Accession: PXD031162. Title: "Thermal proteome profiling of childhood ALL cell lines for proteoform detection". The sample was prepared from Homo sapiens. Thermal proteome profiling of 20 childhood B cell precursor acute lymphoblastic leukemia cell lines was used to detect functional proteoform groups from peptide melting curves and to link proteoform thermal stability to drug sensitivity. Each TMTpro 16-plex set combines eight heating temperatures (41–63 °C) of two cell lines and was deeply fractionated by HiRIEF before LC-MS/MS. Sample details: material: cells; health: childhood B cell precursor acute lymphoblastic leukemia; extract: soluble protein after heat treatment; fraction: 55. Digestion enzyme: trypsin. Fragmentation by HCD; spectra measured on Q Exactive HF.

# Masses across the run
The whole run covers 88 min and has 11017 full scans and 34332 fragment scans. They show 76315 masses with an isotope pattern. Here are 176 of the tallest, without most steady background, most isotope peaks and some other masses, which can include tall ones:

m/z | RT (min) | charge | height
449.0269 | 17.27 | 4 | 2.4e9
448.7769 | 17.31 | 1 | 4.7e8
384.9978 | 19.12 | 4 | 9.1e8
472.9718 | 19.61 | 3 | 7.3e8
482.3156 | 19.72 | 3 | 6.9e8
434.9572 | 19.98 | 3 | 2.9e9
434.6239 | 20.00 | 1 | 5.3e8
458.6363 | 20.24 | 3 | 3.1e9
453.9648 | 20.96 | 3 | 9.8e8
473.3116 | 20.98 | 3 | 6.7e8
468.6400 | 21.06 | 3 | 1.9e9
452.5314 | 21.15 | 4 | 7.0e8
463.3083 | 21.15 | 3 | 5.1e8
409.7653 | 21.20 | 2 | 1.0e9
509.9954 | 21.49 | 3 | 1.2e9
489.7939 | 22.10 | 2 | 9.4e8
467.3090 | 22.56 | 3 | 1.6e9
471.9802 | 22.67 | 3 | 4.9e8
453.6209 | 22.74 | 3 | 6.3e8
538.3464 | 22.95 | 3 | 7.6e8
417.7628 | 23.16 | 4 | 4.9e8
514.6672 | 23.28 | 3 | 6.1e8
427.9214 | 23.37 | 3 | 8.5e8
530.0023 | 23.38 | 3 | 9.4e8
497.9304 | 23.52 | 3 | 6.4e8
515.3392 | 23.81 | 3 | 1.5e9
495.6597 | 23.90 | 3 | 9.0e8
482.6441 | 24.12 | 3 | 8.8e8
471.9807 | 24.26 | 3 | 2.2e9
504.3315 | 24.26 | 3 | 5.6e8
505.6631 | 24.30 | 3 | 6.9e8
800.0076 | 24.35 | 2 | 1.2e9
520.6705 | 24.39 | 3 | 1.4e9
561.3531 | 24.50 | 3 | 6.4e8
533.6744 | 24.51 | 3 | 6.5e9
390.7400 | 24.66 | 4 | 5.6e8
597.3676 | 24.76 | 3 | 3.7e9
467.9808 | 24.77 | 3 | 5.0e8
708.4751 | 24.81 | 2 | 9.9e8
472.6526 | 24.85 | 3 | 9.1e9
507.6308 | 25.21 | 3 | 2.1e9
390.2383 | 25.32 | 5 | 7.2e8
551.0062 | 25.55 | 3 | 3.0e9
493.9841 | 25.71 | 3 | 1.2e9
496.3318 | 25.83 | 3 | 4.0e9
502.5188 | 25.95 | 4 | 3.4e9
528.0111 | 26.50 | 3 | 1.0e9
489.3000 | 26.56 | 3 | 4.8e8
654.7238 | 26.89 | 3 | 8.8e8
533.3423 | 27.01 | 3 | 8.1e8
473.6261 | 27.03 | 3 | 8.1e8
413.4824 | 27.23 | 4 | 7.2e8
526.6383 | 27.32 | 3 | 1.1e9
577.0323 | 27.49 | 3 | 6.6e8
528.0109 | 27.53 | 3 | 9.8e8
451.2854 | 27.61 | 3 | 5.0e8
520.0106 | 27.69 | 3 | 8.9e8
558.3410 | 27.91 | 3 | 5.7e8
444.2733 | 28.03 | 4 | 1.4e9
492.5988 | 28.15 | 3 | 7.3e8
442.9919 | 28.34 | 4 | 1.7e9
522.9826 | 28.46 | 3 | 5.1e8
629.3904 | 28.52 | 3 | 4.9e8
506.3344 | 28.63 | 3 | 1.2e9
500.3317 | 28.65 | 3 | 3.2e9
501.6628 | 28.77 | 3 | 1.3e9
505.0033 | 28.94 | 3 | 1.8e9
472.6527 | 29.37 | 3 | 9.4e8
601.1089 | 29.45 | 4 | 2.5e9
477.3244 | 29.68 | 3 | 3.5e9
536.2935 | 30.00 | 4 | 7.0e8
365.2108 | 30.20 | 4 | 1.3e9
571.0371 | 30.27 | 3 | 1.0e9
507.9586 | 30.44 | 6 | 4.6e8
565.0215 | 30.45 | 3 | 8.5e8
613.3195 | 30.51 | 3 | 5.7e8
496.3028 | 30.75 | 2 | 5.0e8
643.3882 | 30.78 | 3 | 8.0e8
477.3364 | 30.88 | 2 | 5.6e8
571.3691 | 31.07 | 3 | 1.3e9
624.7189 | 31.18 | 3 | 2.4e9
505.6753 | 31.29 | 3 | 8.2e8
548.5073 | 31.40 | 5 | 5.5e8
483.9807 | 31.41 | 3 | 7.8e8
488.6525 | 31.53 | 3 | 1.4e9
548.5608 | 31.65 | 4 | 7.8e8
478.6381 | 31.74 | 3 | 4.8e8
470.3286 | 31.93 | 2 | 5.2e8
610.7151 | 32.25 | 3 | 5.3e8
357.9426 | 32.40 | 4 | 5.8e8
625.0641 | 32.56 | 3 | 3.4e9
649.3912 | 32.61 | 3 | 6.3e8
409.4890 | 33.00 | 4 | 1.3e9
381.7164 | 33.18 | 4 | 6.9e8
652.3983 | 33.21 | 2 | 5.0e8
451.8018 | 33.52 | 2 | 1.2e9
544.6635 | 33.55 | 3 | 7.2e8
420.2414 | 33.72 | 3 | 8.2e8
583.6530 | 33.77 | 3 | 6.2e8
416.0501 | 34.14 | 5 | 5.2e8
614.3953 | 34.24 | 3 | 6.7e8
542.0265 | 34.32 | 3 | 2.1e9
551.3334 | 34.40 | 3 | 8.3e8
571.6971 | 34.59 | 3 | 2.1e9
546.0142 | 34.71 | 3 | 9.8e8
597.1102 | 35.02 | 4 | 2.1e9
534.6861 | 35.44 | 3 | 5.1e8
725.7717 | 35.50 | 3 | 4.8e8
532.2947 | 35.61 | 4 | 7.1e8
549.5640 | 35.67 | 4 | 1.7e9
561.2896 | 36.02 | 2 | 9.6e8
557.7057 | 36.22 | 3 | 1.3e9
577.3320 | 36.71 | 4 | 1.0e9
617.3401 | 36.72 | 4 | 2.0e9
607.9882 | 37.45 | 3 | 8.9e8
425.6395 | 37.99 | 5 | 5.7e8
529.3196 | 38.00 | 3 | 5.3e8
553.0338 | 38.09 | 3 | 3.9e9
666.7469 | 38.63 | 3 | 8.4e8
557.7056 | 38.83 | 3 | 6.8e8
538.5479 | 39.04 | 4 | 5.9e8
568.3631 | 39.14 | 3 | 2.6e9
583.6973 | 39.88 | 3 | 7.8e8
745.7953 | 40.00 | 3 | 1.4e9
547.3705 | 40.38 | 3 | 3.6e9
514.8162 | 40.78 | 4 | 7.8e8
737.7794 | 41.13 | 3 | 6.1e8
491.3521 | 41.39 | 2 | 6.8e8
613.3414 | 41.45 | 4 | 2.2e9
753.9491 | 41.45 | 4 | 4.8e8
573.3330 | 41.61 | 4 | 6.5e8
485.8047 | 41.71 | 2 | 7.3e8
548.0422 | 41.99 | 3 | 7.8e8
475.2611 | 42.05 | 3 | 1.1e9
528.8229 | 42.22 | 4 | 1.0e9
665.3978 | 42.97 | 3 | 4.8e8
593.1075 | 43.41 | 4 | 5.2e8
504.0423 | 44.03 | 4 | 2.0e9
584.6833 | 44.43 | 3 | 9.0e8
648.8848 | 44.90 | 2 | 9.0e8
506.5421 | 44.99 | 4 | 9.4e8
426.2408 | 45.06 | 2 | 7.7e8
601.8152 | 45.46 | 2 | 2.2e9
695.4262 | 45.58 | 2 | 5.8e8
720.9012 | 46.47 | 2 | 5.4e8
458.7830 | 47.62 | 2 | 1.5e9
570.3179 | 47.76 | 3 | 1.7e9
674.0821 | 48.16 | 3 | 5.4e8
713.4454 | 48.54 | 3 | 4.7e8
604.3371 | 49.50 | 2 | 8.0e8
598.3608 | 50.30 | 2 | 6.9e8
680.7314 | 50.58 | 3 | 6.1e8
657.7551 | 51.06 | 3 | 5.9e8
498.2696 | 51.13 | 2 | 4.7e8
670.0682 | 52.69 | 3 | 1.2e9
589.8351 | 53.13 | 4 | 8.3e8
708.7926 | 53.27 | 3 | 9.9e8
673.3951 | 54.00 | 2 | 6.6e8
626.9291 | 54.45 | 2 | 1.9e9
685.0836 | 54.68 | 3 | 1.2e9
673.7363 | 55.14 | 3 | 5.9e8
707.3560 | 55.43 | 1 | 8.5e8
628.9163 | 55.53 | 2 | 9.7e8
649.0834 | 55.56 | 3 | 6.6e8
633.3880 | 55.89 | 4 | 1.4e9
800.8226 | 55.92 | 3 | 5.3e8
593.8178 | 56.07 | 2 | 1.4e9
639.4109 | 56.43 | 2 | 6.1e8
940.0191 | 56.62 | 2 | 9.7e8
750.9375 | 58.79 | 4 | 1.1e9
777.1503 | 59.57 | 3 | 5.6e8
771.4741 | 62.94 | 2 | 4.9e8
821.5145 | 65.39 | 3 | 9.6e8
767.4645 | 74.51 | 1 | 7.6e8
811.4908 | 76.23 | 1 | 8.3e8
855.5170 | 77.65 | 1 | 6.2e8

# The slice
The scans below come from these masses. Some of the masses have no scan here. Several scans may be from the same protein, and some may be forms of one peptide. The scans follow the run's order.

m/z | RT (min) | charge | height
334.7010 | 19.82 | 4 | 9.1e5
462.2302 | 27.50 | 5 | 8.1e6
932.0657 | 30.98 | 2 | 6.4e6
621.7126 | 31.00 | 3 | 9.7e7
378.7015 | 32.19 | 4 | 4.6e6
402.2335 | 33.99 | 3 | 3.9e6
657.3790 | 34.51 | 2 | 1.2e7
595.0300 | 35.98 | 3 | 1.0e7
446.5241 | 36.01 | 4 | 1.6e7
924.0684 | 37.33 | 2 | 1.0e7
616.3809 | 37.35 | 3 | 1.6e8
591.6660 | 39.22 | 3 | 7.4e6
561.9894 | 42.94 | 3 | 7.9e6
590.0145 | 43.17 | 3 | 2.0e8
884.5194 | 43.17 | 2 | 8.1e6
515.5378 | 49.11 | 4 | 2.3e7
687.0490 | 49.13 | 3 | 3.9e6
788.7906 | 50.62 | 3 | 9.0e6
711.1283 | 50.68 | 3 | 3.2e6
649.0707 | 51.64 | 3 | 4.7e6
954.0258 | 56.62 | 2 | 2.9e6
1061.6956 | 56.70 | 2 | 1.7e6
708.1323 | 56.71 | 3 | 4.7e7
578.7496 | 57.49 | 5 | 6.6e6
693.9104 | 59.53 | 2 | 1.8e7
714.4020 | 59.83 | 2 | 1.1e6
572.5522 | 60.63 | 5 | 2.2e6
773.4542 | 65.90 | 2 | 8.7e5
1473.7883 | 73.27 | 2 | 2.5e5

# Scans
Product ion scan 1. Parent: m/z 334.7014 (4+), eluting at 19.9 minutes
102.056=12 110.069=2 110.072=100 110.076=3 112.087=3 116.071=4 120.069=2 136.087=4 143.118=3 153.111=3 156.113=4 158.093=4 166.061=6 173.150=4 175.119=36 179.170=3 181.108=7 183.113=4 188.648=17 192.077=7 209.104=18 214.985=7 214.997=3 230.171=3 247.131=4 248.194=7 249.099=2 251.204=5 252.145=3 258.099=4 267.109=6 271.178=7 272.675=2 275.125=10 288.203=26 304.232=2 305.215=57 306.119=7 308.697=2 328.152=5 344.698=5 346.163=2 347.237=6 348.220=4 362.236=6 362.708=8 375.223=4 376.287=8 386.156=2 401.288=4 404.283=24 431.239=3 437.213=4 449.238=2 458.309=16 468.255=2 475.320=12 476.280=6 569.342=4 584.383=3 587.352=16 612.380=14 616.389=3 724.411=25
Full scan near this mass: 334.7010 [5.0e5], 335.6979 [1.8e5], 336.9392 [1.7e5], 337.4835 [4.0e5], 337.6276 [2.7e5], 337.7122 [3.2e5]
Fragment matches: 175.12 = y1, 288.20 = y2, 401.29 = y3, 458.31 = y4, 587.35 = y5, 724.41 = y6, 362.71 = y6++, 431.24 = y7++, 404.28 = b1, 475.32 = b2, 612.38 = b3, 375.22 = b4++, 468.26 = b6++, 158.09 = y1-NH3, 271.18 = y2-NH3, 569.34 = y5-H2O, 376.29 = a1, 584.38 = a3, 181.11 = AH-CO internal, 209.10 = AH internal, 247.13 = HH-CO internal, 249.10 = HE-H2O internal, 267.11 = HE internal, 275.13 = HH internal, 346.16 = AHH internal, 437.21 = HEGL internal, 102.06 = E immonium, 110.07 = H immonium, 112.09 = R-NH3 immonium, 305.22 = cleaved tag
Interpretation: (+304.21)-VAHHEGLIR [0.99]
Source protein: Switch-associated protein 70 (SWAP70, Q9UH65)

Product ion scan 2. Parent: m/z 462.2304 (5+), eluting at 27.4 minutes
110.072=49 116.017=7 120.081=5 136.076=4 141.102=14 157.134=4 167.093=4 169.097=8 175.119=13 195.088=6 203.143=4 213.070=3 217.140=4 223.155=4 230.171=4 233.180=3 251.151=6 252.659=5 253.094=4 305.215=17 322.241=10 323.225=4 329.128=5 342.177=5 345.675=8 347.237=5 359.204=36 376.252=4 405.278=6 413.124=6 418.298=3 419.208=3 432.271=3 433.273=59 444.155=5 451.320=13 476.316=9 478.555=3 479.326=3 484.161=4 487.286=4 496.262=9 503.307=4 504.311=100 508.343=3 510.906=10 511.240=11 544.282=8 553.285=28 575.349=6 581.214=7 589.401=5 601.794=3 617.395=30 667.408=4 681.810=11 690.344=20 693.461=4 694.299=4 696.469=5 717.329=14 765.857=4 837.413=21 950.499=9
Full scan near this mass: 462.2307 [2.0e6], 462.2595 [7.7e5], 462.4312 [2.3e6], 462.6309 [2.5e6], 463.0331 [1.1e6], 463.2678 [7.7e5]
Fragment matches: 175.12 = y1, 359.20 = y3, 496.26 = y4, 553.29 = y5, 690.34 = y6, 345.68 = y6++, 837.41 = y7, 419.21 = y7++, 950.50 = y8, 544.28 = y9++, 601.79 = y10++, 681.81 = y11++, 717.33 = y12++, 478.56 = y12+++, 765.86 = y13++, 510.91 = y13+++, 433.27 = b1, 504.31 = b2, 617.40 = b3, 342.18 = y3-NH3, 487.29 = b2-NH3, 405.28 = a1, 476.32 = a2, 589.40 = a3, 141.10 = PA-CO internal, 167.09 = HG-CO internal, 169.10 = PA internal, 195.09 = HG internal, 223.16 = HL-CO internal, 251.15 = HL internal, 253.09 = DH internal, 329.13 = C(+57.02)PA internal, 413.12 = C(+57.02)DH internal, 444.16 = PAC(+57.02)D internal, 484.16 = AC(+57.02)DH internal, 581.21 = PAC(+57.02)DH internal, 694.30 = PAC(+57.02)DHL internal, 110.07 = H immonium, 120.08 = F immonium, 305.22 = cleaved tag, 511.24 = y13+++ iso1
Interpretation: (+304.21)-QALC(+57.02)PAC(+57.02)DHLFHGHPSR [0.99]
Source protein: E3 ubiquitin-protein ligase RNF31 (RNF31, Q96EP0)

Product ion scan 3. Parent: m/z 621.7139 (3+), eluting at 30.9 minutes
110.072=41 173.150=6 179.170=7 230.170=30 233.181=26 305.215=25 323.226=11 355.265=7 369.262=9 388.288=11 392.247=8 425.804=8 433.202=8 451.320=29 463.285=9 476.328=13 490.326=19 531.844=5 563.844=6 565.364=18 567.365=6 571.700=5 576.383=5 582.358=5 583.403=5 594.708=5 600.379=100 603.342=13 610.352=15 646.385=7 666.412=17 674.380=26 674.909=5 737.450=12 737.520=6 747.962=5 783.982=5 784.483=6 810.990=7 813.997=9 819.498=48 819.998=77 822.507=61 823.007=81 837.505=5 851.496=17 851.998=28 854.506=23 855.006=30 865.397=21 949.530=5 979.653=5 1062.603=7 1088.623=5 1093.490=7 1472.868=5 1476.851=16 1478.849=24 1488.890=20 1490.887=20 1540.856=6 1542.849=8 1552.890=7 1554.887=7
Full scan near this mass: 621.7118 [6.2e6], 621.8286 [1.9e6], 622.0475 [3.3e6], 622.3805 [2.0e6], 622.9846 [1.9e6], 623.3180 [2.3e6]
Fragment matches: 451.32 = y1, 565.36 = y2, 666.41 = y3, 737.45 = y4, 737.52 = b1, 369.26 = b1++, 425.80 = b2++, 979.65 = b3, 490.33 = b3++, 563.84 = b4++, 949.53 = y6-CH4SO, 600.38 = precursor-CH4SO+++, 305.22 = cleaved tag
Interpretation: (+304.21)-K(+304.21)LEM(+15.99)ATNK(+304.21) [0.90]
Source protein: Switch-associated protein 70 (SWAP70, Q9UH65)

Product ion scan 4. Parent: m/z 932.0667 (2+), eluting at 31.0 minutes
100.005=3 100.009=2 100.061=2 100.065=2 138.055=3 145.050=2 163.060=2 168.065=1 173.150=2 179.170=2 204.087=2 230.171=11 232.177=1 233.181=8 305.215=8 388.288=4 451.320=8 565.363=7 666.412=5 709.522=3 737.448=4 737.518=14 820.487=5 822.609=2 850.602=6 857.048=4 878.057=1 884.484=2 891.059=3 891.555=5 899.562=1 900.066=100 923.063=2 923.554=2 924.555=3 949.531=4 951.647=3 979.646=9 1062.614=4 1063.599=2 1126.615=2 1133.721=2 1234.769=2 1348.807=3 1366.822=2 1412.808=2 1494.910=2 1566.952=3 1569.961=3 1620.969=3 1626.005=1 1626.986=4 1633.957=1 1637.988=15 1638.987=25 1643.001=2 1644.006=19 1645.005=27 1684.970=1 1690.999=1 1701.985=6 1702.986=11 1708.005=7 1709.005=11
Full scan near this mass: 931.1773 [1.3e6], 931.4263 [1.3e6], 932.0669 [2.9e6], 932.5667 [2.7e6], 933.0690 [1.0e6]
Same neutral mass as scan 3, in a different charge state and at about the same time. Shared peaks include that scan's b1, b3, y1, y2, y3 and y4.
Fragment matches: 451.32 = y1, 565.36 = y2, 666.41 = y3, 737.45 = y4, 884.48 = y5, 1126.62 = y7, 737.52 = b1, 850.60 = b2, 979.65 = b3, 1412.81 = b7, 820.49 = y5-CH4SO, 949.53 = y6-CH4SO, 1062.61 = y7-CH4SO, 1133.72 = b5-CH4SO, 1234.77 = b6-CH4SO, 1348.81 = b7-CH4SO, 709.52 = a1, 822.61 = a2, 951.65 = a3, 900.07 = precursor-CH4SO++, 923.06 = precursor-H2O++, 923.55 = precursor-NH3++, 305.22 = cleaved tag
Interpretation: (+304.21)-K(+304.21)LEM(+15.99)ATNK(+304.21) [0.99]
Source protein: Switch-associated protein 70 (SWAP70, Q9UH65)

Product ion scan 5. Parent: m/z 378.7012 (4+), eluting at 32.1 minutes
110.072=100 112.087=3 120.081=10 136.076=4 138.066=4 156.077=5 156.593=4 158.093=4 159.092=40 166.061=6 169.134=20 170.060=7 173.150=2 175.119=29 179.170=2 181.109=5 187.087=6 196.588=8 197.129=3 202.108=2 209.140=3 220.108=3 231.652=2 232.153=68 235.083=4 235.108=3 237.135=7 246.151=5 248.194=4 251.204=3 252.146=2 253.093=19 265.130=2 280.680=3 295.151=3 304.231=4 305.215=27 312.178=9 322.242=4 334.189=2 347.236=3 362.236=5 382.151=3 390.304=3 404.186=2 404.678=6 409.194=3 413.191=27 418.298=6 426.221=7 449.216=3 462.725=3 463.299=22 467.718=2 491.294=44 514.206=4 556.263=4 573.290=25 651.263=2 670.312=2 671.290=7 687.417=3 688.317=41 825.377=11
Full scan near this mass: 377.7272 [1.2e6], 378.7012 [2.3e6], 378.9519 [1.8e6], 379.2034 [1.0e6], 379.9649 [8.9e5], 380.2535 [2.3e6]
Fragment matches: 175.12 = y1, 312.18 = y2, 156.59 = y2++, 426.22 = y3, 573.29 = y4, 688.32 = y5, 825.38 = y6, 413.19 = y6++, 462.73 = y7++, 491.29 = b1, 687.42 = b3, 158.09 = y1-NH3, 295.15 = y2-NH3, 409.19 = y3-NH3, 556.26 = y4-NH3, 670.31 = y5-H2O, 671.29 = y5-NH3, 404.19 = y6-H2O++, 404.68 = y6-NH3++, 463.30 = a1, 169.13 = PV-CO internal, 197.13 = PV internal, 209.14 = VH-CO internal, 237.14 = VH internal, 253.09 = HD internal, 334.19 = PVH internal, 449.22 = PVHD internal, 514.21 = HDFN internal, 110.07 = H immonium, 112.09 = R-NH3 immonium, 120.08 = F immonium, 159.09 = W immonium, 305.22 = cleaved tag
Interpretation: (+304.21)-WPVHDFNHR [0.99]
Source protein: Probable E3 ubiquitin-protein ligase HERC1 (HERC1, Q15751)

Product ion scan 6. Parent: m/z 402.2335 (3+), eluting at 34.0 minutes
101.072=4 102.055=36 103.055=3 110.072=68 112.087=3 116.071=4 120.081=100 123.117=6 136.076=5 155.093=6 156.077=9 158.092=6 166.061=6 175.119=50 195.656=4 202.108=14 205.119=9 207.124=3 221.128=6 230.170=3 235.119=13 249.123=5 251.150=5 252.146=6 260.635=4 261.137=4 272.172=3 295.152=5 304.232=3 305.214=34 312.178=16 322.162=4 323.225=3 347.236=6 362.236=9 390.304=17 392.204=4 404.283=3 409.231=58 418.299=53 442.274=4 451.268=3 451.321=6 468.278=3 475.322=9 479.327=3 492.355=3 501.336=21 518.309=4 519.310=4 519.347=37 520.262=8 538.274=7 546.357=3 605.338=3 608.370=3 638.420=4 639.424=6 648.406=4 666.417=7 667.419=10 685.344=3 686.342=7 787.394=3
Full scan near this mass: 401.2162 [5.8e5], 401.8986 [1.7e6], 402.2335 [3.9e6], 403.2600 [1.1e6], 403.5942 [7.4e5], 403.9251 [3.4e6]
Fragment matches: 175.12 = y1, 312.18 = y2, 409.23 = y3, 205.12 = y3++, 538.27 = y4, 685.34 = y5, 418.30 = b1, 519.35 = b2, 666.42 = b3, 158.09 = y1-NH3, 295.15 = y2-NH3, 392.20 = y3-NH3, 520.26 = y4-H2O, 260.64 = y4-H2O++, 501.34 = b2-H2O, 648.41 = b3-H2O, 390.30 = a1, 638.42 = a3, 207.12 = PH-CO internal, 221.13 = TF-CO internal, 235.12 = PH internal, 249.12 = TF internal, 102.06 = E immonium, 110.07 = H immonium, 112.09 = R-NH3 immonium, 120.08 = F immonium, 305.21 = cleaved tag, 261.14 = y4-H2O++ iso1, 639.42 = a3 iso1, 667.42 = b3 iso1, 686.34 = y5 iso1
Interpretation: (+304.21)-LTFEPHR as its M+1 isotope [0.99]
Source protein: Probable E3 ubiquitin-protein ligase HERC1 (HERC1, Q15751)

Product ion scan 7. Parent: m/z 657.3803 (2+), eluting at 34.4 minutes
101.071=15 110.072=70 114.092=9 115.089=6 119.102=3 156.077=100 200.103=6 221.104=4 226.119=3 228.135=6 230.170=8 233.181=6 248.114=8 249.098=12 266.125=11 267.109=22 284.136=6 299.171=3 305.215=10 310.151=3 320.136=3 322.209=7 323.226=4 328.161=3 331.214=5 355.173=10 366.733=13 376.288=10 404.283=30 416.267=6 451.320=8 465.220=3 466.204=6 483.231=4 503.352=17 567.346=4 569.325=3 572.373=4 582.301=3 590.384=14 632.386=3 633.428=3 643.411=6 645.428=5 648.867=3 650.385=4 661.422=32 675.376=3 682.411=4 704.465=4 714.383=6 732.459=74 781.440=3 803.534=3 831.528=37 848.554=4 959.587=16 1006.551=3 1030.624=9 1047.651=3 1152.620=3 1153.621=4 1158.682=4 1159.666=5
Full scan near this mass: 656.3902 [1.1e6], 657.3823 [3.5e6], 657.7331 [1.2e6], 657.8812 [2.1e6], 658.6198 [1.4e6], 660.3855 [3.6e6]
Fragment matches: 156.08 = y1, 284.14 = y2, 355.17 = y3, 483.23 = y4, 582.30 = y5, 404.28 = b1, 503.35 = b2, 590.38 = b3, 661.42 = b4, 732.46 = b5, 831.53 = b6, 959.59 = b7, 1030.62 = b8, 1158.68 = b9, 266.13 = y2-H2O, 267.11 = y2-NH3, 465.22 = y4-H2O, 466.20 = y4-NH3, 572.37 = b3-H2O, 643.41 = b4-H2O, 376.29 = a1, 633.43 = a4, 704.47 = a5, 803.53 = a6, 648.87 = precursor-NH3++, 200.10 = QA internal, 228.14 = VQ internal, 299.17 = AVQ internal, 328.16 = QAQ internal, 101.07 = Q immonium, 110.07 = H immonium, 305.22 = cleaved tag
Interpretation: (+304.21)-VVSAAVQAQH [0.99]
Source protein: Rab3 GTPase-activating protein non-catalytic subunit (RAB3GAP2, Q9H2M9)

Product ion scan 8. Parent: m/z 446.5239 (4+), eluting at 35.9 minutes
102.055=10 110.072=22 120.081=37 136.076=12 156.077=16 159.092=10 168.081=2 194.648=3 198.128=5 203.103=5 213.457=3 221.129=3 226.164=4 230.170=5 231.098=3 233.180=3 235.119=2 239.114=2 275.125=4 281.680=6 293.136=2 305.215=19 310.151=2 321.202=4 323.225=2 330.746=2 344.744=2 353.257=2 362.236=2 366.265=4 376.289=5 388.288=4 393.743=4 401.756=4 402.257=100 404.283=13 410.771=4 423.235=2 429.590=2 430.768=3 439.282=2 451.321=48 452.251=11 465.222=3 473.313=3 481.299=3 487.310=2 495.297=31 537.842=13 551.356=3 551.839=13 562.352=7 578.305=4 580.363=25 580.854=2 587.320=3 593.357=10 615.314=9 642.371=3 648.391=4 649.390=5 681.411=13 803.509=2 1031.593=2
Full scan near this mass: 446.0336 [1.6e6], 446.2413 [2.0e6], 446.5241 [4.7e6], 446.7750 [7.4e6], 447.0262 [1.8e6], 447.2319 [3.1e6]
Fragment matches: 451.32 = y1, 226.16 = y1++, 580.36 = y2, 681.41 = y3, 344.74 = b3++, 803.51 = b4, 402.26 = b4++, 495.30 = b5++, 551.84 = b6++, 562.35 = y2-H2O, 281.68 = y2-H2O++, 393.74 = b4-NH3++, 593.36 = b7-H2O++, 203.10 = TE-CO internal, 231.10 = TE internal, 102.06 = E immonium, 159.09 = W immonium, 305.22 = cleaved tag
Interpretation: RK(+304.21)VDWLTEK(+304.21) [0.99]
Source protein: Eukaryotic initiation factor 4A-I (EIF4A1, P60842) (or a close relative)

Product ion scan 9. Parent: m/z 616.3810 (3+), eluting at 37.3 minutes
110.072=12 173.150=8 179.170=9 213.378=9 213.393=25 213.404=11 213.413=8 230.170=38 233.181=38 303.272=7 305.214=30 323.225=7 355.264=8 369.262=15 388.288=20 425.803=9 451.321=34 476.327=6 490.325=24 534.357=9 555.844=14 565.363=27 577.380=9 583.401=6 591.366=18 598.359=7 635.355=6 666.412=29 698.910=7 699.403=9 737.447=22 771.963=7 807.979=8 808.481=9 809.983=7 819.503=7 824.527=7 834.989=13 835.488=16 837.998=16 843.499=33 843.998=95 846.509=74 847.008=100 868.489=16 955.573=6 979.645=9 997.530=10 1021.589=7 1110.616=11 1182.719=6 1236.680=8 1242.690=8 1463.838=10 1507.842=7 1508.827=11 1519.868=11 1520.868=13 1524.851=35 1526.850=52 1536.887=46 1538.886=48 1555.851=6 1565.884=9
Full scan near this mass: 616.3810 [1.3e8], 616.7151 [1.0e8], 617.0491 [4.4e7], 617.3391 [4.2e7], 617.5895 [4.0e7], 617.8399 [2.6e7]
Relative to scan 4, this peptide measures about 16.00 Da lighter. Recurring here: that scan's b3, y1, y2, y3 and y4. Shifted by that mass: scan 4's y5 to 868.49, y7 to 1110.62.
Fragment matches: 451.32 = y1, 565.36 = y2, 666.41 = y3, 737.45 = y4, 868.49 = y5, 997.53 = y6, 1110.62 = y7, 369.26 = b1++, 425.80 = b2++, 979.65 = b3, 490.33 = b3++, 555.84 = b4++, 591.37 = b5++, 698.91 = b7++, 305.21 = cleaved tag
Interpretation: (+304.21)-K(+304.21)LEMATNK(+304.21) [0.99]
Source protein: Switch-associated protein 70 (SWAP70, Q9UH65)

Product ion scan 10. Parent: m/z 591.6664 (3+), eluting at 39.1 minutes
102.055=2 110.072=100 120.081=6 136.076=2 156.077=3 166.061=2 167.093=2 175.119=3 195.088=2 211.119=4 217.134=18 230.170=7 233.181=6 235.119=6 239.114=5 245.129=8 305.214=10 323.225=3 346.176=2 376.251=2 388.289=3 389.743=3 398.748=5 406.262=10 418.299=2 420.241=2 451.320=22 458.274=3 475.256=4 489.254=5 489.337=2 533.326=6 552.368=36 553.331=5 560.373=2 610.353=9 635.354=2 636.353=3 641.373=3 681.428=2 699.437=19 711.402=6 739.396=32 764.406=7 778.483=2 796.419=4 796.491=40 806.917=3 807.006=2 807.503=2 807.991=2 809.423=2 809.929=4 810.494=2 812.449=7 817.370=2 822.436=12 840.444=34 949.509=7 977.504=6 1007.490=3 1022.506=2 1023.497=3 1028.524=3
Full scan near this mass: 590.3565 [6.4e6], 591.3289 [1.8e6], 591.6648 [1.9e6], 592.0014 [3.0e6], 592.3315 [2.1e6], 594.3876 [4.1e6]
Fragment matches: 451.32 = y1, 552.37 = y2, 699.44 = y3, 796.49 = y4, 398.75 = y4++, 406.26 = b1, 553.33 = b2, 610.35 = b3, 739.40 = b4, 840.44 = b5, 977.50 = b6, 489.25 = b6++, 681.43 = y3-H2O, 778.48 = y4-H2O, 389.74 = y4-H2O++, 458.27 = y5-H2O++, 822.44 = b5-H2O, 711.40 = a4, 812.45 = a5, 949.51 = a6, 211.12 = TH-CO internal, 217.13 = PF-CO internal, 235.12 = HP internal, 239.11 = TH internal, 245.13 = PF internal, 346.18 = PFT internal, 102.06 = E immonium, 110.07 = H immonium, 120.08 = F immonium, 305.21 = cleaved tag
Interpretation: (+304.21)-TFGETHPFTK(+304.21) [0.99]
Source protein: Leukotriene A-4 hydrolase (LTA4H, P09960)

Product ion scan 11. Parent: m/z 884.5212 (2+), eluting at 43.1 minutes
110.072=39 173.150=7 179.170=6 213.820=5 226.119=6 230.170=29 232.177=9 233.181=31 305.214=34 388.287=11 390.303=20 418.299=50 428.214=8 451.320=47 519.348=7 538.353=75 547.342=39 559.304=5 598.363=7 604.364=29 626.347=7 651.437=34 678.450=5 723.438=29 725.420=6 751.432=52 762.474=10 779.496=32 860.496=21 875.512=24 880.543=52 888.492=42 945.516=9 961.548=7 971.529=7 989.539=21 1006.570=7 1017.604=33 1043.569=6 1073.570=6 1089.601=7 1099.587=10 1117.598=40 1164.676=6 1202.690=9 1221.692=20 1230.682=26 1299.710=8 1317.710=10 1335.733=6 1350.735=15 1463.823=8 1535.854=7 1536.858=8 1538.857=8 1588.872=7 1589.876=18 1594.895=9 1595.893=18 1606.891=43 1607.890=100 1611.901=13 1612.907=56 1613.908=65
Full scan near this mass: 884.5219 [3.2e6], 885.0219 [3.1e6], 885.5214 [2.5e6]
Fragment matches: 451.32 = y1, 538.35 = y2, 651.44 = y3, 779.50 = y4, 880.54 = y5, 1017.60 = y6, 1164.68 = y7, 1221.69 = y8, 1350.74 = y9, 418.30 = b1, 547.34 = b2, 604.36 = b3, 751.43 = b4, 888.49 = b5, 989.54 = b6, 1117.60 = b7, 559.30 = b7++, 1230.68 = b8, 1317.71 = b9, 762.47 = y4-NH3, 971.53 = b6-H2O, 1099.59 = b7-H2O, 1299.71 = b9-H2O, 390.30 = a1, 519.35 = a2, 723.44 = a4, 860.50 = a5, 961.55 = a6, 1089.60 = a7, 1202.69 = a8, 875.51 = precursor-H2O++, 110.07 = H immonium, 305.21 = cleaved tag
Interpretation: (+304.21)-LEGFHTQISK(+304.21) [0.99]
Source protein: Proteasome activator complex subunit 1 (PSME1, Q06323)

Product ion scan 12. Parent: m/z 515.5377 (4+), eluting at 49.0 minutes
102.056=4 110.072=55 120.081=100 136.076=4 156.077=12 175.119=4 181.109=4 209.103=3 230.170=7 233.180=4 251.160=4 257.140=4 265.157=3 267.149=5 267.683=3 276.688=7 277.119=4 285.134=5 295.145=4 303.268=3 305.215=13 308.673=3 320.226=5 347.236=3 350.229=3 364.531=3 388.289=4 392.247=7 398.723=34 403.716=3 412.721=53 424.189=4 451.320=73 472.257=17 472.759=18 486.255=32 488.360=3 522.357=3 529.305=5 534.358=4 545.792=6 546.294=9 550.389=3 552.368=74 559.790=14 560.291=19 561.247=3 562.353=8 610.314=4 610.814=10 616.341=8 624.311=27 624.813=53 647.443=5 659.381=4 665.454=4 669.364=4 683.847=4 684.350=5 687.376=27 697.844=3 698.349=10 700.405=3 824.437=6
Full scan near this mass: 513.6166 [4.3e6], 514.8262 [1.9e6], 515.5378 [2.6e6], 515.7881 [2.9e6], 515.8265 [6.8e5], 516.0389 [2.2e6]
Fragment matches: 451.32 = y1, 552.37 = y2, 276.69 = y2++, 665.45 = y3, 392.25 = b1, 529.31 = b2, 265.16 = b2++, 616.34 = b3, 308.67 = b3++, 687.38 = b4, 824.44 = b5, 412.72 = b5++, 486.26 = b6++, 559.79 = b7++, 624.31 = b8++, 697.84 = b9++, 534.36 = y2-H2O, 267.68 = y2-H2O++, 647.44 = y3-H2O, 669.36 = b4-H2O, 403.72 = b5-H2O++, 659.38 = a4, 181.11 = AH-CO internal, 209.10 = AH internal, 257.14 = HF-CO internal, 267.15 = FF-CO internal, 277.12 = FE internal, 285.13 = HF internal, 295.15 = FF internal, 424.19 = FFE internal, 561.25 = HFFE internal, 102.06 = E immonium, 110.07 = H immonium, 120.08 = F immonium, 305.22 = cleaved tag, 560.29 = b7++ iso1
Interpretation: (+304.21)-SHSAHFFEFLTK(+304.21) [0.99]
Source protein: D-dopachrome decarboxylase (DDT, P30046) (or a close relative)

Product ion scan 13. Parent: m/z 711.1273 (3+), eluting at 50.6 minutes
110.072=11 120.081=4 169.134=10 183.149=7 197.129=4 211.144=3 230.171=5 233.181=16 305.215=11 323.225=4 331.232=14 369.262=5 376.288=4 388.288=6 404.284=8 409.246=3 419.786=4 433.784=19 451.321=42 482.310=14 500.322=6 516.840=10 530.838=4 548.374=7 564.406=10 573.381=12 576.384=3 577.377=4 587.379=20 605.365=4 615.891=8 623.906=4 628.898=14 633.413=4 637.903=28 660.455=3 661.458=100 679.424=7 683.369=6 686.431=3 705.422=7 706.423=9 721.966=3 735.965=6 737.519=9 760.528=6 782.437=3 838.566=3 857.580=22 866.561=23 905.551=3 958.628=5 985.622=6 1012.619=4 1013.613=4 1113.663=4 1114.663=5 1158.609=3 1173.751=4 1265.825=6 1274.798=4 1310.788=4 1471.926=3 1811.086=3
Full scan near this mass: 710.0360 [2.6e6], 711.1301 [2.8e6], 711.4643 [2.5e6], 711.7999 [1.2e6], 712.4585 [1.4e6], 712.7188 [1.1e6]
Fragment matches: 451.32 = y1, 564.41 = y2, 661.46 = y3, 331.23 = y3++, 760.53 = y4, 857.58 = y5, 958.63 = y6, 1265.83 = y9, 633.41 = y9++, 737.52 = b1, 369.26 = b1++, 866.56 = b2, 433.78 = b2++, 482.31 = b3++, 530.84 = b4++, 1173.75 = b5, 587.38 = b5++, 1274.80 = b6, 637.90 = b6++, 686.43 = b7++, 735.97 = b8++, 628.90 = b6-H2O++, 838.57 = a2, 169.13 = PV-CO internal, 183.15 = PL-CO internal, 197.13 = PV internal, 211.14 = PL internal, 409.25 = PPLT internal, 605.37 = PPLTPV internal, 305.22 = cleaved tag
Interpretation: (+304.21)-K(+304.21)EPPLTPVPLK(+304.21) [0.99]
Source protein: DNA polymerase alpha catalytic subunit (POLA1, P09884)

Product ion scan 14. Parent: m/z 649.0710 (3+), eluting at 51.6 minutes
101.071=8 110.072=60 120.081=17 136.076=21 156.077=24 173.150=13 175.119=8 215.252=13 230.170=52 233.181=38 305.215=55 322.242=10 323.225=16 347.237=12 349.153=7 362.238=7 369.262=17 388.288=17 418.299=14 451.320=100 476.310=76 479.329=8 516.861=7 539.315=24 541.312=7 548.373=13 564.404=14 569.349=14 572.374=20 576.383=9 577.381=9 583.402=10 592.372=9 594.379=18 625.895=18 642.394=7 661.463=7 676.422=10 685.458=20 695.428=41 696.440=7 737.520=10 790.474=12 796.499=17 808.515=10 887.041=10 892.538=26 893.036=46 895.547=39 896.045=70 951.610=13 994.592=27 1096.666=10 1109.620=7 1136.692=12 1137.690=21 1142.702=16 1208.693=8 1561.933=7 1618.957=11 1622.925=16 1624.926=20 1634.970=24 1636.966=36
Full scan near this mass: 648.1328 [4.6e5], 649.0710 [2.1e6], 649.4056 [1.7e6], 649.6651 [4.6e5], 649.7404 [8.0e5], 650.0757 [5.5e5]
Fragment matches: 451.32 = y1, 594.38 = y2, 695.43 = y3, 808.52 = y4, 994.59 = y5, 1109.62 = y6, 1208.69 = y7, 737.52 = b1, 369.26 = b1++, 951.61 = b3, 476.31 = b3++, 1137.69 = b4, 569.35 = b4++, 625.90 = b5++, 676.42 = b6++, 305.22 = cleaved tag
Interpretation: (+304.21)-K(+304.21)VDWLTE(+14.02)K(+304.21) [0.90]
Source protein: Eukaryotic initiation factor 4A-I (EIF4A1, P60842) (or a close relative)

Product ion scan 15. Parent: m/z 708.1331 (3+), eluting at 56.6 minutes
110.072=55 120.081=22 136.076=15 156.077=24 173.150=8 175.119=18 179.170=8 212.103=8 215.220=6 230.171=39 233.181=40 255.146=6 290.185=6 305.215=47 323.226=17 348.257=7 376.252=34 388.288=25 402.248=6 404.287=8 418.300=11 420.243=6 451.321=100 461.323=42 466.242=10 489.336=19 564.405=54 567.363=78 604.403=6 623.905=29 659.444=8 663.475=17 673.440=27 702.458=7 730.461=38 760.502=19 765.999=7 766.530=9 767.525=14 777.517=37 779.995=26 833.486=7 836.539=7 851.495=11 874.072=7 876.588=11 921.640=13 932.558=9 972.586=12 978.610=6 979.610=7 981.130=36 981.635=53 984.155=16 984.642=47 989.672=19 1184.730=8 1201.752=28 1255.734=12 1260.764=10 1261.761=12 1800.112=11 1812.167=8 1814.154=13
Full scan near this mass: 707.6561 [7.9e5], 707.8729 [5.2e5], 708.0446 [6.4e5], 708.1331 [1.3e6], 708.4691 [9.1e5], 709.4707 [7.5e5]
Fragment matches: 451.32 = y1, 564.41 = y2, 663.48 = y3, 777.52 = y4, 876.59 = y5, 989.67 = y6, 1201.75 = y8, 874.07 = y10++, 376.25 = b1, 489.34 = b2, 921.64 = b3, 461.32 = b3++, 567.36 = b5++, 623.91 = b6++, 673.44 = b7++, 730.46 = b8++, 780.00 = b9++, 836.54 = b10++, 1184.73 = y8-NH3, 348.26 = a1, 702.46 = precursor-NH3+++, 305.22 = cleaved tag
Interpretation: (+304.21)-ALK(+304.21)PDLVNVIK(+304.21) [0.99]
Source protein: DNA polymerase alpha catalytic subunit (POLA1, P09884)

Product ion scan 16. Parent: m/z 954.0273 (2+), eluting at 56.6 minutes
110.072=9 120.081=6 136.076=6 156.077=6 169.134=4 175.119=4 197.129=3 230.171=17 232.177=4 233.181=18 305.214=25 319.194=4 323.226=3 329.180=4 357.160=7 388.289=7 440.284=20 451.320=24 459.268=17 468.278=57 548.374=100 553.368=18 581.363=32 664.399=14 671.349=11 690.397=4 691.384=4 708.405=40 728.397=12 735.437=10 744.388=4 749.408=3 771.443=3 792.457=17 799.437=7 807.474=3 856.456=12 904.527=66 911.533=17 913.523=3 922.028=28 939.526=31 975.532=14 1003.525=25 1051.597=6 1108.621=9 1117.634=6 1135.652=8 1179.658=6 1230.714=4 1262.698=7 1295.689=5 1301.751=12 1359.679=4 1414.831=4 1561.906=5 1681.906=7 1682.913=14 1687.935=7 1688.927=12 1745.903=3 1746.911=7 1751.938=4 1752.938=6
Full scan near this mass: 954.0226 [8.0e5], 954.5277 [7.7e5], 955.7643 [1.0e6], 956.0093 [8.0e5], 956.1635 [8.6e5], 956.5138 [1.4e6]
Fragment matches: 451.32 = y1, 548.37 = y2, 708.41 = y3, 807.47 = y4, 904.53 = y5, 1051.60 = y6, 1108.62 = y7, 1179.66 = y8, 468.28 = b1, 581.36 = b2, 728.40 = b3, 799.44 = b4, 856.46 = b5, 1003.53 = b6, 1359.68 = b9, 690.40 = y3-H2O, 691.38 = y3-NH3, 1262.70 = y9-CH4SO, 664.40 = b3-CH4SO, 735.44 = b4-CH4SO, 792.46 = b5-CH4SO, 939.53 = b6-CH4SO, 1135.65 = b8-CH4SO, 440.28 = a1, 553.37 = a2, 771.44 = a4, 975.53 = a6, 922.03 = precursor-CH4SO++, 169.13 = PV-CO internal, 197.13 = PV internal, 357.16 = PVC(+57.02) internal, 120.08 = F immonium, 136.08 = Y immonium, 305.21 = cleaved tag
Interpretation: (+304.21)-YIM(+15.99)AGFPVC(+57.02)PK(+304.21) [0.99]
Source protein: 2',5'-phosphodiesterase 12 (PDE12, Q6L8Q7)

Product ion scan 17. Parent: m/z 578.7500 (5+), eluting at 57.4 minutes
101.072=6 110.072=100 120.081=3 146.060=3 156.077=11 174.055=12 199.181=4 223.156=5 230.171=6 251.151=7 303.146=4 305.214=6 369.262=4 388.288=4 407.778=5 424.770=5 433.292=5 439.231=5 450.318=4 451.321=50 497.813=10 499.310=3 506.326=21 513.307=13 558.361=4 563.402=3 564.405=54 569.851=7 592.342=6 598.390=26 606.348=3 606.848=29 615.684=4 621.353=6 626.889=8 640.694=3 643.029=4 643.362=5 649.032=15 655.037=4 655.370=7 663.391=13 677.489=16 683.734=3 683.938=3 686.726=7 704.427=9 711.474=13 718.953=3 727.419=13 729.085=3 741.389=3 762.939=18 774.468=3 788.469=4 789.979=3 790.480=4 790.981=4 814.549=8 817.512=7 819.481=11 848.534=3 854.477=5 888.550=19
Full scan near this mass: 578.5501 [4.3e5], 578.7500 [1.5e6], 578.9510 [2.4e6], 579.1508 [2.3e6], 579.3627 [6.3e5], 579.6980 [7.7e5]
Fragment matches: 451.32 = y1, 564.41 = y2, 677.49 = y3, 814.55 = y4, 407.78 = y4++, 558.36 = y7++, 626.89 = y8++, 718.95 = y10++, 369.26 = b1++, 433.29 = b2++, 497.81 = b3++, 606.85 = b4++, 663.39 = b5++, 727.42 = b6++, 762.94 = b7++, 819.48 = b8++, 592.34 = b9+++, 621.35 = b10+++, 655.04 = b11+++, 506.33 = y6-NH3++, 774.47 = y11-NH3++, 223.16 = IH-CO internal, 251.15 = IH internal, 439.23 = IHST internal, 101.07 = Q immonium, 110.07 = H immonium, 305.21 = cleaved tag, 655.37 = b11+++ iso1
Interpretation: (+304.21)-K(+304.21)QEW(+31.99)IQAIHSTIHLLK(+304.21) [0.90]
Source protein: Switch-associated protein 70 (SWAP70, Q9UH65)

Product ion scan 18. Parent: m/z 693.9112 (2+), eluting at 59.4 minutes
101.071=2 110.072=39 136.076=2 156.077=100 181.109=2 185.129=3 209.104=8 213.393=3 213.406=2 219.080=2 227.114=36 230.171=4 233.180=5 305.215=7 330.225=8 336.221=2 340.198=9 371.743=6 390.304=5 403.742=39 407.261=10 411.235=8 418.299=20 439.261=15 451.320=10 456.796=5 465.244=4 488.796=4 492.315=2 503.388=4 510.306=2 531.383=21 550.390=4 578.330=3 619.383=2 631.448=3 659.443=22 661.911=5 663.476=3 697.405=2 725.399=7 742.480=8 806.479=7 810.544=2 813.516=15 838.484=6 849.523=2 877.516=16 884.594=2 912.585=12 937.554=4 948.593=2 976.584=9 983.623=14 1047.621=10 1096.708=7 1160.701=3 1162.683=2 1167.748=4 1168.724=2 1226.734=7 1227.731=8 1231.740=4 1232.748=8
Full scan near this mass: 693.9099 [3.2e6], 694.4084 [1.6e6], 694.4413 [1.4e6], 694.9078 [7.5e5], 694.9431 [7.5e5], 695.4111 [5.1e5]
Fragment matches: 156.08 = y1, 227.11 = y2, 340.20 = y3, 411.24 = y4, 510.31 = y5, 418.30 = b1, 531.38 = b2, 659.44 = b3, 806.48 = b4, 877.52 = b5, 976.58 = b6, 1047.62 = b7, 1160.70 = b8, 1231.74 = b9, 209.10 = y2-H2O, 742.48 = b4-CH4SO, 813.52 = b5-CH4SO, 912.59 = b6-CH4SO, 983.62 = b7-CH4SO, 1096.71 = b8-CH4SO, 1167.75 = b9-CH4SO, 390.30 = a1, 503.39 = a2, 631.45 = a3, 849.52 = a5, 948.59 = a6, 661.91 = precursor-CH4SO++, 185.13 = AL internal, 219.08 = M(+15.99)A internal, 101.07 = Q immonium, 110.07 = H immonium, 305.22 = cleaved tag
Interpretation: (+304.21)-LIQM(+15.99)AVALAH [0.99]
Source protein: 2',5'-phosphodiesterase 12 (PDE12, Q6L8Q7)

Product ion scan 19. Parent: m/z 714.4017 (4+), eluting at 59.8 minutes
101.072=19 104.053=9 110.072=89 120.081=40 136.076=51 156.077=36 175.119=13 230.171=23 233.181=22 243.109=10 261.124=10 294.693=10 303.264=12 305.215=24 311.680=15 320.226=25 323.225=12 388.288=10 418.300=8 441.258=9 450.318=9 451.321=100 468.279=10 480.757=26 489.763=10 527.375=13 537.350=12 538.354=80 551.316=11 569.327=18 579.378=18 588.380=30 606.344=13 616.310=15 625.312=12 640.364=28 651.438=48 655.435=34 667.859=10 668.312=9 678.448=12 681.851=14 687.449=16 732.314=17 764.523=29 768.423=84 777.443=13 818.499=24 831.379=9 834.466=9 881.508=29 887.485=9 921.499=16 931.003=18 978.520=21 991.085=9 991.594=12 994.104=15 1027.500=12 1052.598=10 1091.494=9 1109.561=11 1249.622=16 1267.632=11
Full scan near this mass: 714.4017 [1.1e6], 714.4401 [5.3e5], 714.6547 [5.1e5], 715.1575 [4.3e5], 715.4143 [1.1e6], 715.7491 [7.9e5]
Fragment matches: 451.32 = y1, 588.38 = y2, 294.69 = y2++, 687.45 = y3, 606.34 = y8++, 468.28 = b1, 569.33 = b2, 640.36 = b3, 768.42 = b4, 881.51 = b5, 921.50 = y14-H2O++, 551.32 = b2-H2O, 101.07 = Q immonium, 110.07 = H immonium, 136.08 = Y immonium, 305.22 = cleaved tag
Interpretation: (+304.21)-YTAQLLSGLDYLHSNSVVHK(+304.21) as its M+1 isotope [0.90]
Source protein: eIF-2-alpha kinase GCN2 (EIF2AK4, Q9P2K8)

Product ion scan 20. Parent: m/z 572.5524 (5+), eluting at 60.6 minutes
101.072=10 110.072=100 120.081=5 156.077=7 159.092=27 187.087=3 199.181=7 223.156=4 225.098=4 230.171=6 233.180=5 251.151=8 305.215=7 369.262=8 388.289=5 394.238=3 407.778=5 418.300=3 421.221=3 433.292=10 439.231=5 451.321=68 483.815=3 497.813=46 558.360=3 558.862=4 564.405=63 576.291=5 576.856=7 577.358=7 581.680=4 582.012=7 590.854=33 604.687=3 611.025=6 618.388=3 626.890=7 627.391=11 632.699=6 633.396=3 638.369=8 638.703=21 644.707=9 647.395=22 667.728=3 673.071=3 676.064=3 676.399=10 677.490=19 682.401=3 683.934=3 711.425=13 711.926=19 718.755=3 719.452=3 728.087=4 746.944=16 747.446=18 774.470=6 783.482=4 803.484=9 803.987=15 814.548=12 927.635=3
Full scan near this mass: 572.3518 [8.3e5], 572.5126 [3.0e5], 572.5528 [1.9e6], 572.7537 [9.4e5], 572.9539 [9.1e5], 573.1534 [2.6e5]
Fragment matches: 451.32 = y1, 564.41 = y2, 677.49 = y3, 814.55 = y4, 407.78 = y4++, 927.64 = y5, 558.36 = y7++, 626.89 = y8++, 369.26 = b1++, 433.29 = b2++, 497.81 = b3++, 590.85 = b4++, 647.40 = b5++, 711.43 = b6++, 746.94 = b7++, 803.48 = b8++, 581.68 = b9+++, 774.47 = y11-NH3++, 223.16 = IH-CO internal, 225.10 = HS internal, 251.15 = IH internal, 439.23 = IHST internal, 101.07 = Q immonium, 110.07 = H immonium, 159.09 = W immonium, 305.22 = cleaved tag, 558.86 = y7++ iso1, 582.01 = b9+++ iso1, 627.39 = y8++ iso1, 711.93 = b6++ iso1, 747.45 = b7++ iso1, 803.99 = b8++ iso1
Interpretation: (+304.21)-K(+304.21)QEWIQAIHSTIHLLK(+304.21) as its M+1 isotope [0.99]
Source protein: Switch-associated protein 70 (SWAP70, Q9UH65)

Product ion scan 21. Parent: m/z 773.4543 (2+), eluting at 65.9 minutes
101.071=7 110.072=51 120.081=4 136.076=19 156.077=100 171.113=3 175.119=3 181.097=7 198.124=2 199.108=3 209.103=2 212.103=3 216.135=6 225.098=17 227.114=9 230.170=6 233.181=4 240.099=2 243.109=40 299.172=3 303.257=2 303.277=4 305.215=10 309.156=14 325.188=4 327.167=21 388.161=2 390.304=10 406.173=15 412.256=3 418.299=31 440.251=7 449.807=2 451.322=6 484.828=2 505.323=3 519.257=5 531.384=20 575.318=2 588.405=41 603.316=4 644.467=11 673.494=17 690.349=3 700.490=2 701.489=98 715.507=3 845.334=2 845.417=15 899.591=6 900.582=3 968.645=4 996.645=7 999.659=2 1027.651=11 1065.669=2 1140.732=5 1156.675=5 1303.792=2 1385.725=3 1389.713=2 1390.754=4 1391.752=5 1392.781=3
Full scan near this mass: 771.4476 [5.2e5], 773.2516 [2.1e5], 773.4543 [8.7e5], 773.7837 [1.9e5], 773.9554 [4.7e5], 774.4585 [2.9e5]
Fragment matches: 156.08 = y1, 243.11 = y2, 406.17 = y3, 519.26 = y4, 845.42 = y7, 418.30 = b1, 531.38 = b2, 588.41 = b3, 701.49 = b4, 899.59 = b6, 1027.65 = b7, 1140.73 = b8, 1303.79 = b9, 225.10 = y2-H2O, 388.16 = y3-H2O, 390.30 = a1, 673.49 = a4, 999.66 = a7, 171.11 = LG internal, 181.10 = PT-H2O internal, 199.11 = PT internal, 309.16 = PTQ-H2O internal, 327.17 = PTQ internal, 440.25 = IPTQ internal, 603.32 = PTQLY internal, 690.35 = PTQLYS internal, 101.07 = Q immonium, 110.07 = H immonium, 136.08 = Y immonium, 305.22 = cleaved tag
Interpretation: (+304.21)-ILGIPTQLYSH [0.99]
Source protein: Pre-mRNA-processing factor 39 (PRPF39, Q86UA1)

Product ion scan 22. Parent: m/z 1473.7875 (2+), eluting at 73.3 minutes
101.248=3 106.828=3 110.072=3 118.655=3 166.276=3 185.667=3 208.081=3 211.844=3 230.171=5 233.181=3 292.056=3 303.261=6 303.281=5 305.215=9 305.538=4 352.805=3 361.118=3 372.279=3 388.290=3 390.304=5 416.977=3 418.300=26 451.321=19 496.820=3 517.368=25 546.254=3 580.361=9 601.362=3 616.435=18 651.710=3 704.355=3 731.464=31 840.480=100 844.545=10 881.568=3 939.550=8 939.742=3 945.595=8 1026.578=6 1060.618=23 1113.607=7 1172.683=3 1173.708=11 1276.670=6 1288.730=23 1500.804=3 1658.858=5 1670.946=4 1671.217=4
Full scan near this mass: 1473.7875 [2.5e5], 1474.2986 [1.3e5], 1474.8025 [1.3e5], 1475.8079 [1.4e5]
Fragment matches: 451.32 = y1, 580.36 = y2, 840.48 = y4, 939.55 = y5, 1026.58 = y6, 1113.61 = y7, 1276.67 = y8, 1658.86 = y12, 418.30 = b1, 517.37 = b2, 616.44 = b3, 731.46 = b4, 844.55 = b5, 945.60 = b6, 1060.62 = b7, 1173.71 = b8, 1288.73 = b9, 1500.80 = b11, 390.30 = a1, 546.25 = PDVAY internal, 305.22 = cleaved tag
Interpretation: (+304.21)-LVVDLTDIDPDVAYSSVPYEK(+304.21) [0.90]
Source protein: Leukotriene A-4 hydrolase (LTA4H, P09960)

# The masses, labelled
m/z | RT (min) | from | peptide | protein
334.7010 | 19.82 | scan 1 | (+304.21)-VAHHEGLIR | SWAP70
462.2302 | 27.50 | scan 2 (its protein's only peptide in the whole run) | (+304.21)-QALC(+57.02)PAC(+57.02)DHLFHGHPSR | RNF31 (rests on one peptide)
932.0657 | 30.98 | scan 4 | (+304.21)-K(+304.21)LEM(+15.99)ATNK(+304.21) | SWAP70
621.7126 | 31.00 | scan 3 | (+304.21)-K(+304.21)LEM(+15.99)ATNK(+304.21) | SWAP70
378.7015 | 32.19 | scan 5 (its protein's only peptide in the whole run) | (+304.21)-WPVHDFNHR | HERC1 (rests on one peptide)
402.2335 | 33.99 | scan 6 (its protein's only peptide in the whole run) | (+304.21)-LTFEPHR as its M+1 isotope | HERC1 (rests on one peptide)
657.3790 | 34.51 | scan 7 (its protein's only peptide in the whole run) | (+304.21)-VVSAAVQAQH | RAB3GAP2 (rests on one peptide)
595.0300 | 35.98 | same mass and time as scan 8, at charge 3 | RK(+304.21)VDWLTEK(+304.21) | EIF4A1 (or a close relative)
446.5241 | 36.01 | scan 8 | RK(+304.21)VDWLTEK(+304.21) | EIF4A1 (or a close relative)
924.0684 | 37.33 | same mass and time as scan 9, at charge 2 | (+304.21)-K(+304.21)LEMATNK(+304.21) | SWAP70
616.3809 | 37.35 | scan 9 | (+304.21)-K(+304.21)LEMATNK(+304.21) | SWAP70
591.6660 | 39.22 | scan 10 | (+304.21)-TFGETHPFTK(+304.21) | LTA4H
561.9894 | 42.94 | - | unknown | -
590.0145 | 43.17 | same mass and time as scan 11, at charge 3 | (+304.21)-LEGFHTQISK(+304.21) | PSME1
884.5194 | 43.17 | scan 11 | (+304.21)-LEGFHTQISK(+304.21) | PSME1
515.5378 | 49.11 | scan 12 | (+304.21)-SHSAHFFEFLTK(+304.21) | DDT (or a close relative)
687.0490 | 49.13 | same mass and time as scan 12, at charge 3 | (+304.21)-SHSAHFFEFLTK(+304.21) | DDT (or a close relative)
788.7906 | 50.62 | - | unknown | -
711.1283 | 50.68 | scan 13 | (+304.21)-K(+304.21)EPPLTPVPLK(+304.21) | POLA1
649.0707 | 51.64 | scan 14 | (+304.21)-K(+304.21)VDWLTE(+14.02)K(+304.21) | EIF4A1 (or a close relative)
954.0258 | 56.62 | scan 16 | (+304.21)-YIM(+15.99)AGFPVC(+57.02)PK(+304.21) | PDE12
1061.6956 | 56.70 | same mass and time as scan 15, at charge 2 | (+304.21)-ALK(+304.21)PDLVNVIK(+304.21) | POLA1
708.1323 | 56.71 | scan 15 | (+304.21)-ALK(+304.21)PDLVNVIK(+304.21) | POLA1
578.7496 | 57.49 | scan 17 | (+304.21)-K(+304.21)QEW(+31.99)IQAIHSTIHLLK(+304.21) | SWAP70
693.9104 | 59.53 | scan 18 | (+304.21)-LIQM(+15.99)AVALAH | PDE12
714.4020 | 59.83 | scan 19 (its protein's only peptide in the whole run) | (+304.21)-YTAQLLSGLDYLHSNSVVHK(+304.21) as its M+1 isotope | EIF2AK4 (rests on one peptide)
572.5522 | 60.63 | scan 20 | (+304.21)-K(+304.21)QEWIQAIHSTIHLLK(+304.21) as its M+1 isotope | SWAP70
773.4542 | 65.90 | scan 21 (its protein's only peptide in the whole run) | (+304.21)-ILGIPTQLYSH | PRPF39 (rests on one peptide)
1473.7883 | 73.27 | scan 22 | (+304.21)-LVVDLTDIDPDVAYSSVPYEK(+304.21) | LTA4H

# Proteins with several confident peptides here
- Scans 1, 3, 4, 9, 17 and 20: 3 peptides of Switch-associated protein 70 (SWAP70, Q9UH65). These scans cover residues 294-309, 523-530 and 538-546 of its 585 residues.
- Scans 5 and 6: 2 peptides of Probable E3 ubiquitin-protein ligase HERC1 (HERC1, Q15751). These scans cover residues 449-455 and 2095-2103 of its 4861 residues.
- Scans 8 and 14: 2 peptides of Eukaryotic initiation factor 4A-I (EIF4A1, P60842). These scans cover residues 283-291 of its 406 residues. Each could also come from a close relative.
- Scans 10 and 22: 2 peptides of Leukotriene A-4 hydrolase (LTA4H, P09960). These scans cover residues 356-386 of its 611 residues.
- Scans 13 and 15: 2 peptides of DNA polymerase alpha catalytic subunit (POLA1, P09884). These scans cover residues 214-224 and 520-530 of its 1462 residues.
- Scans 16 and 18: 2 peptides of 2',5'-phosphodiesterase 12 (PDE12, Q6L8Q7). These scans cover residues 172-182 and 468-477 of its 609 residues.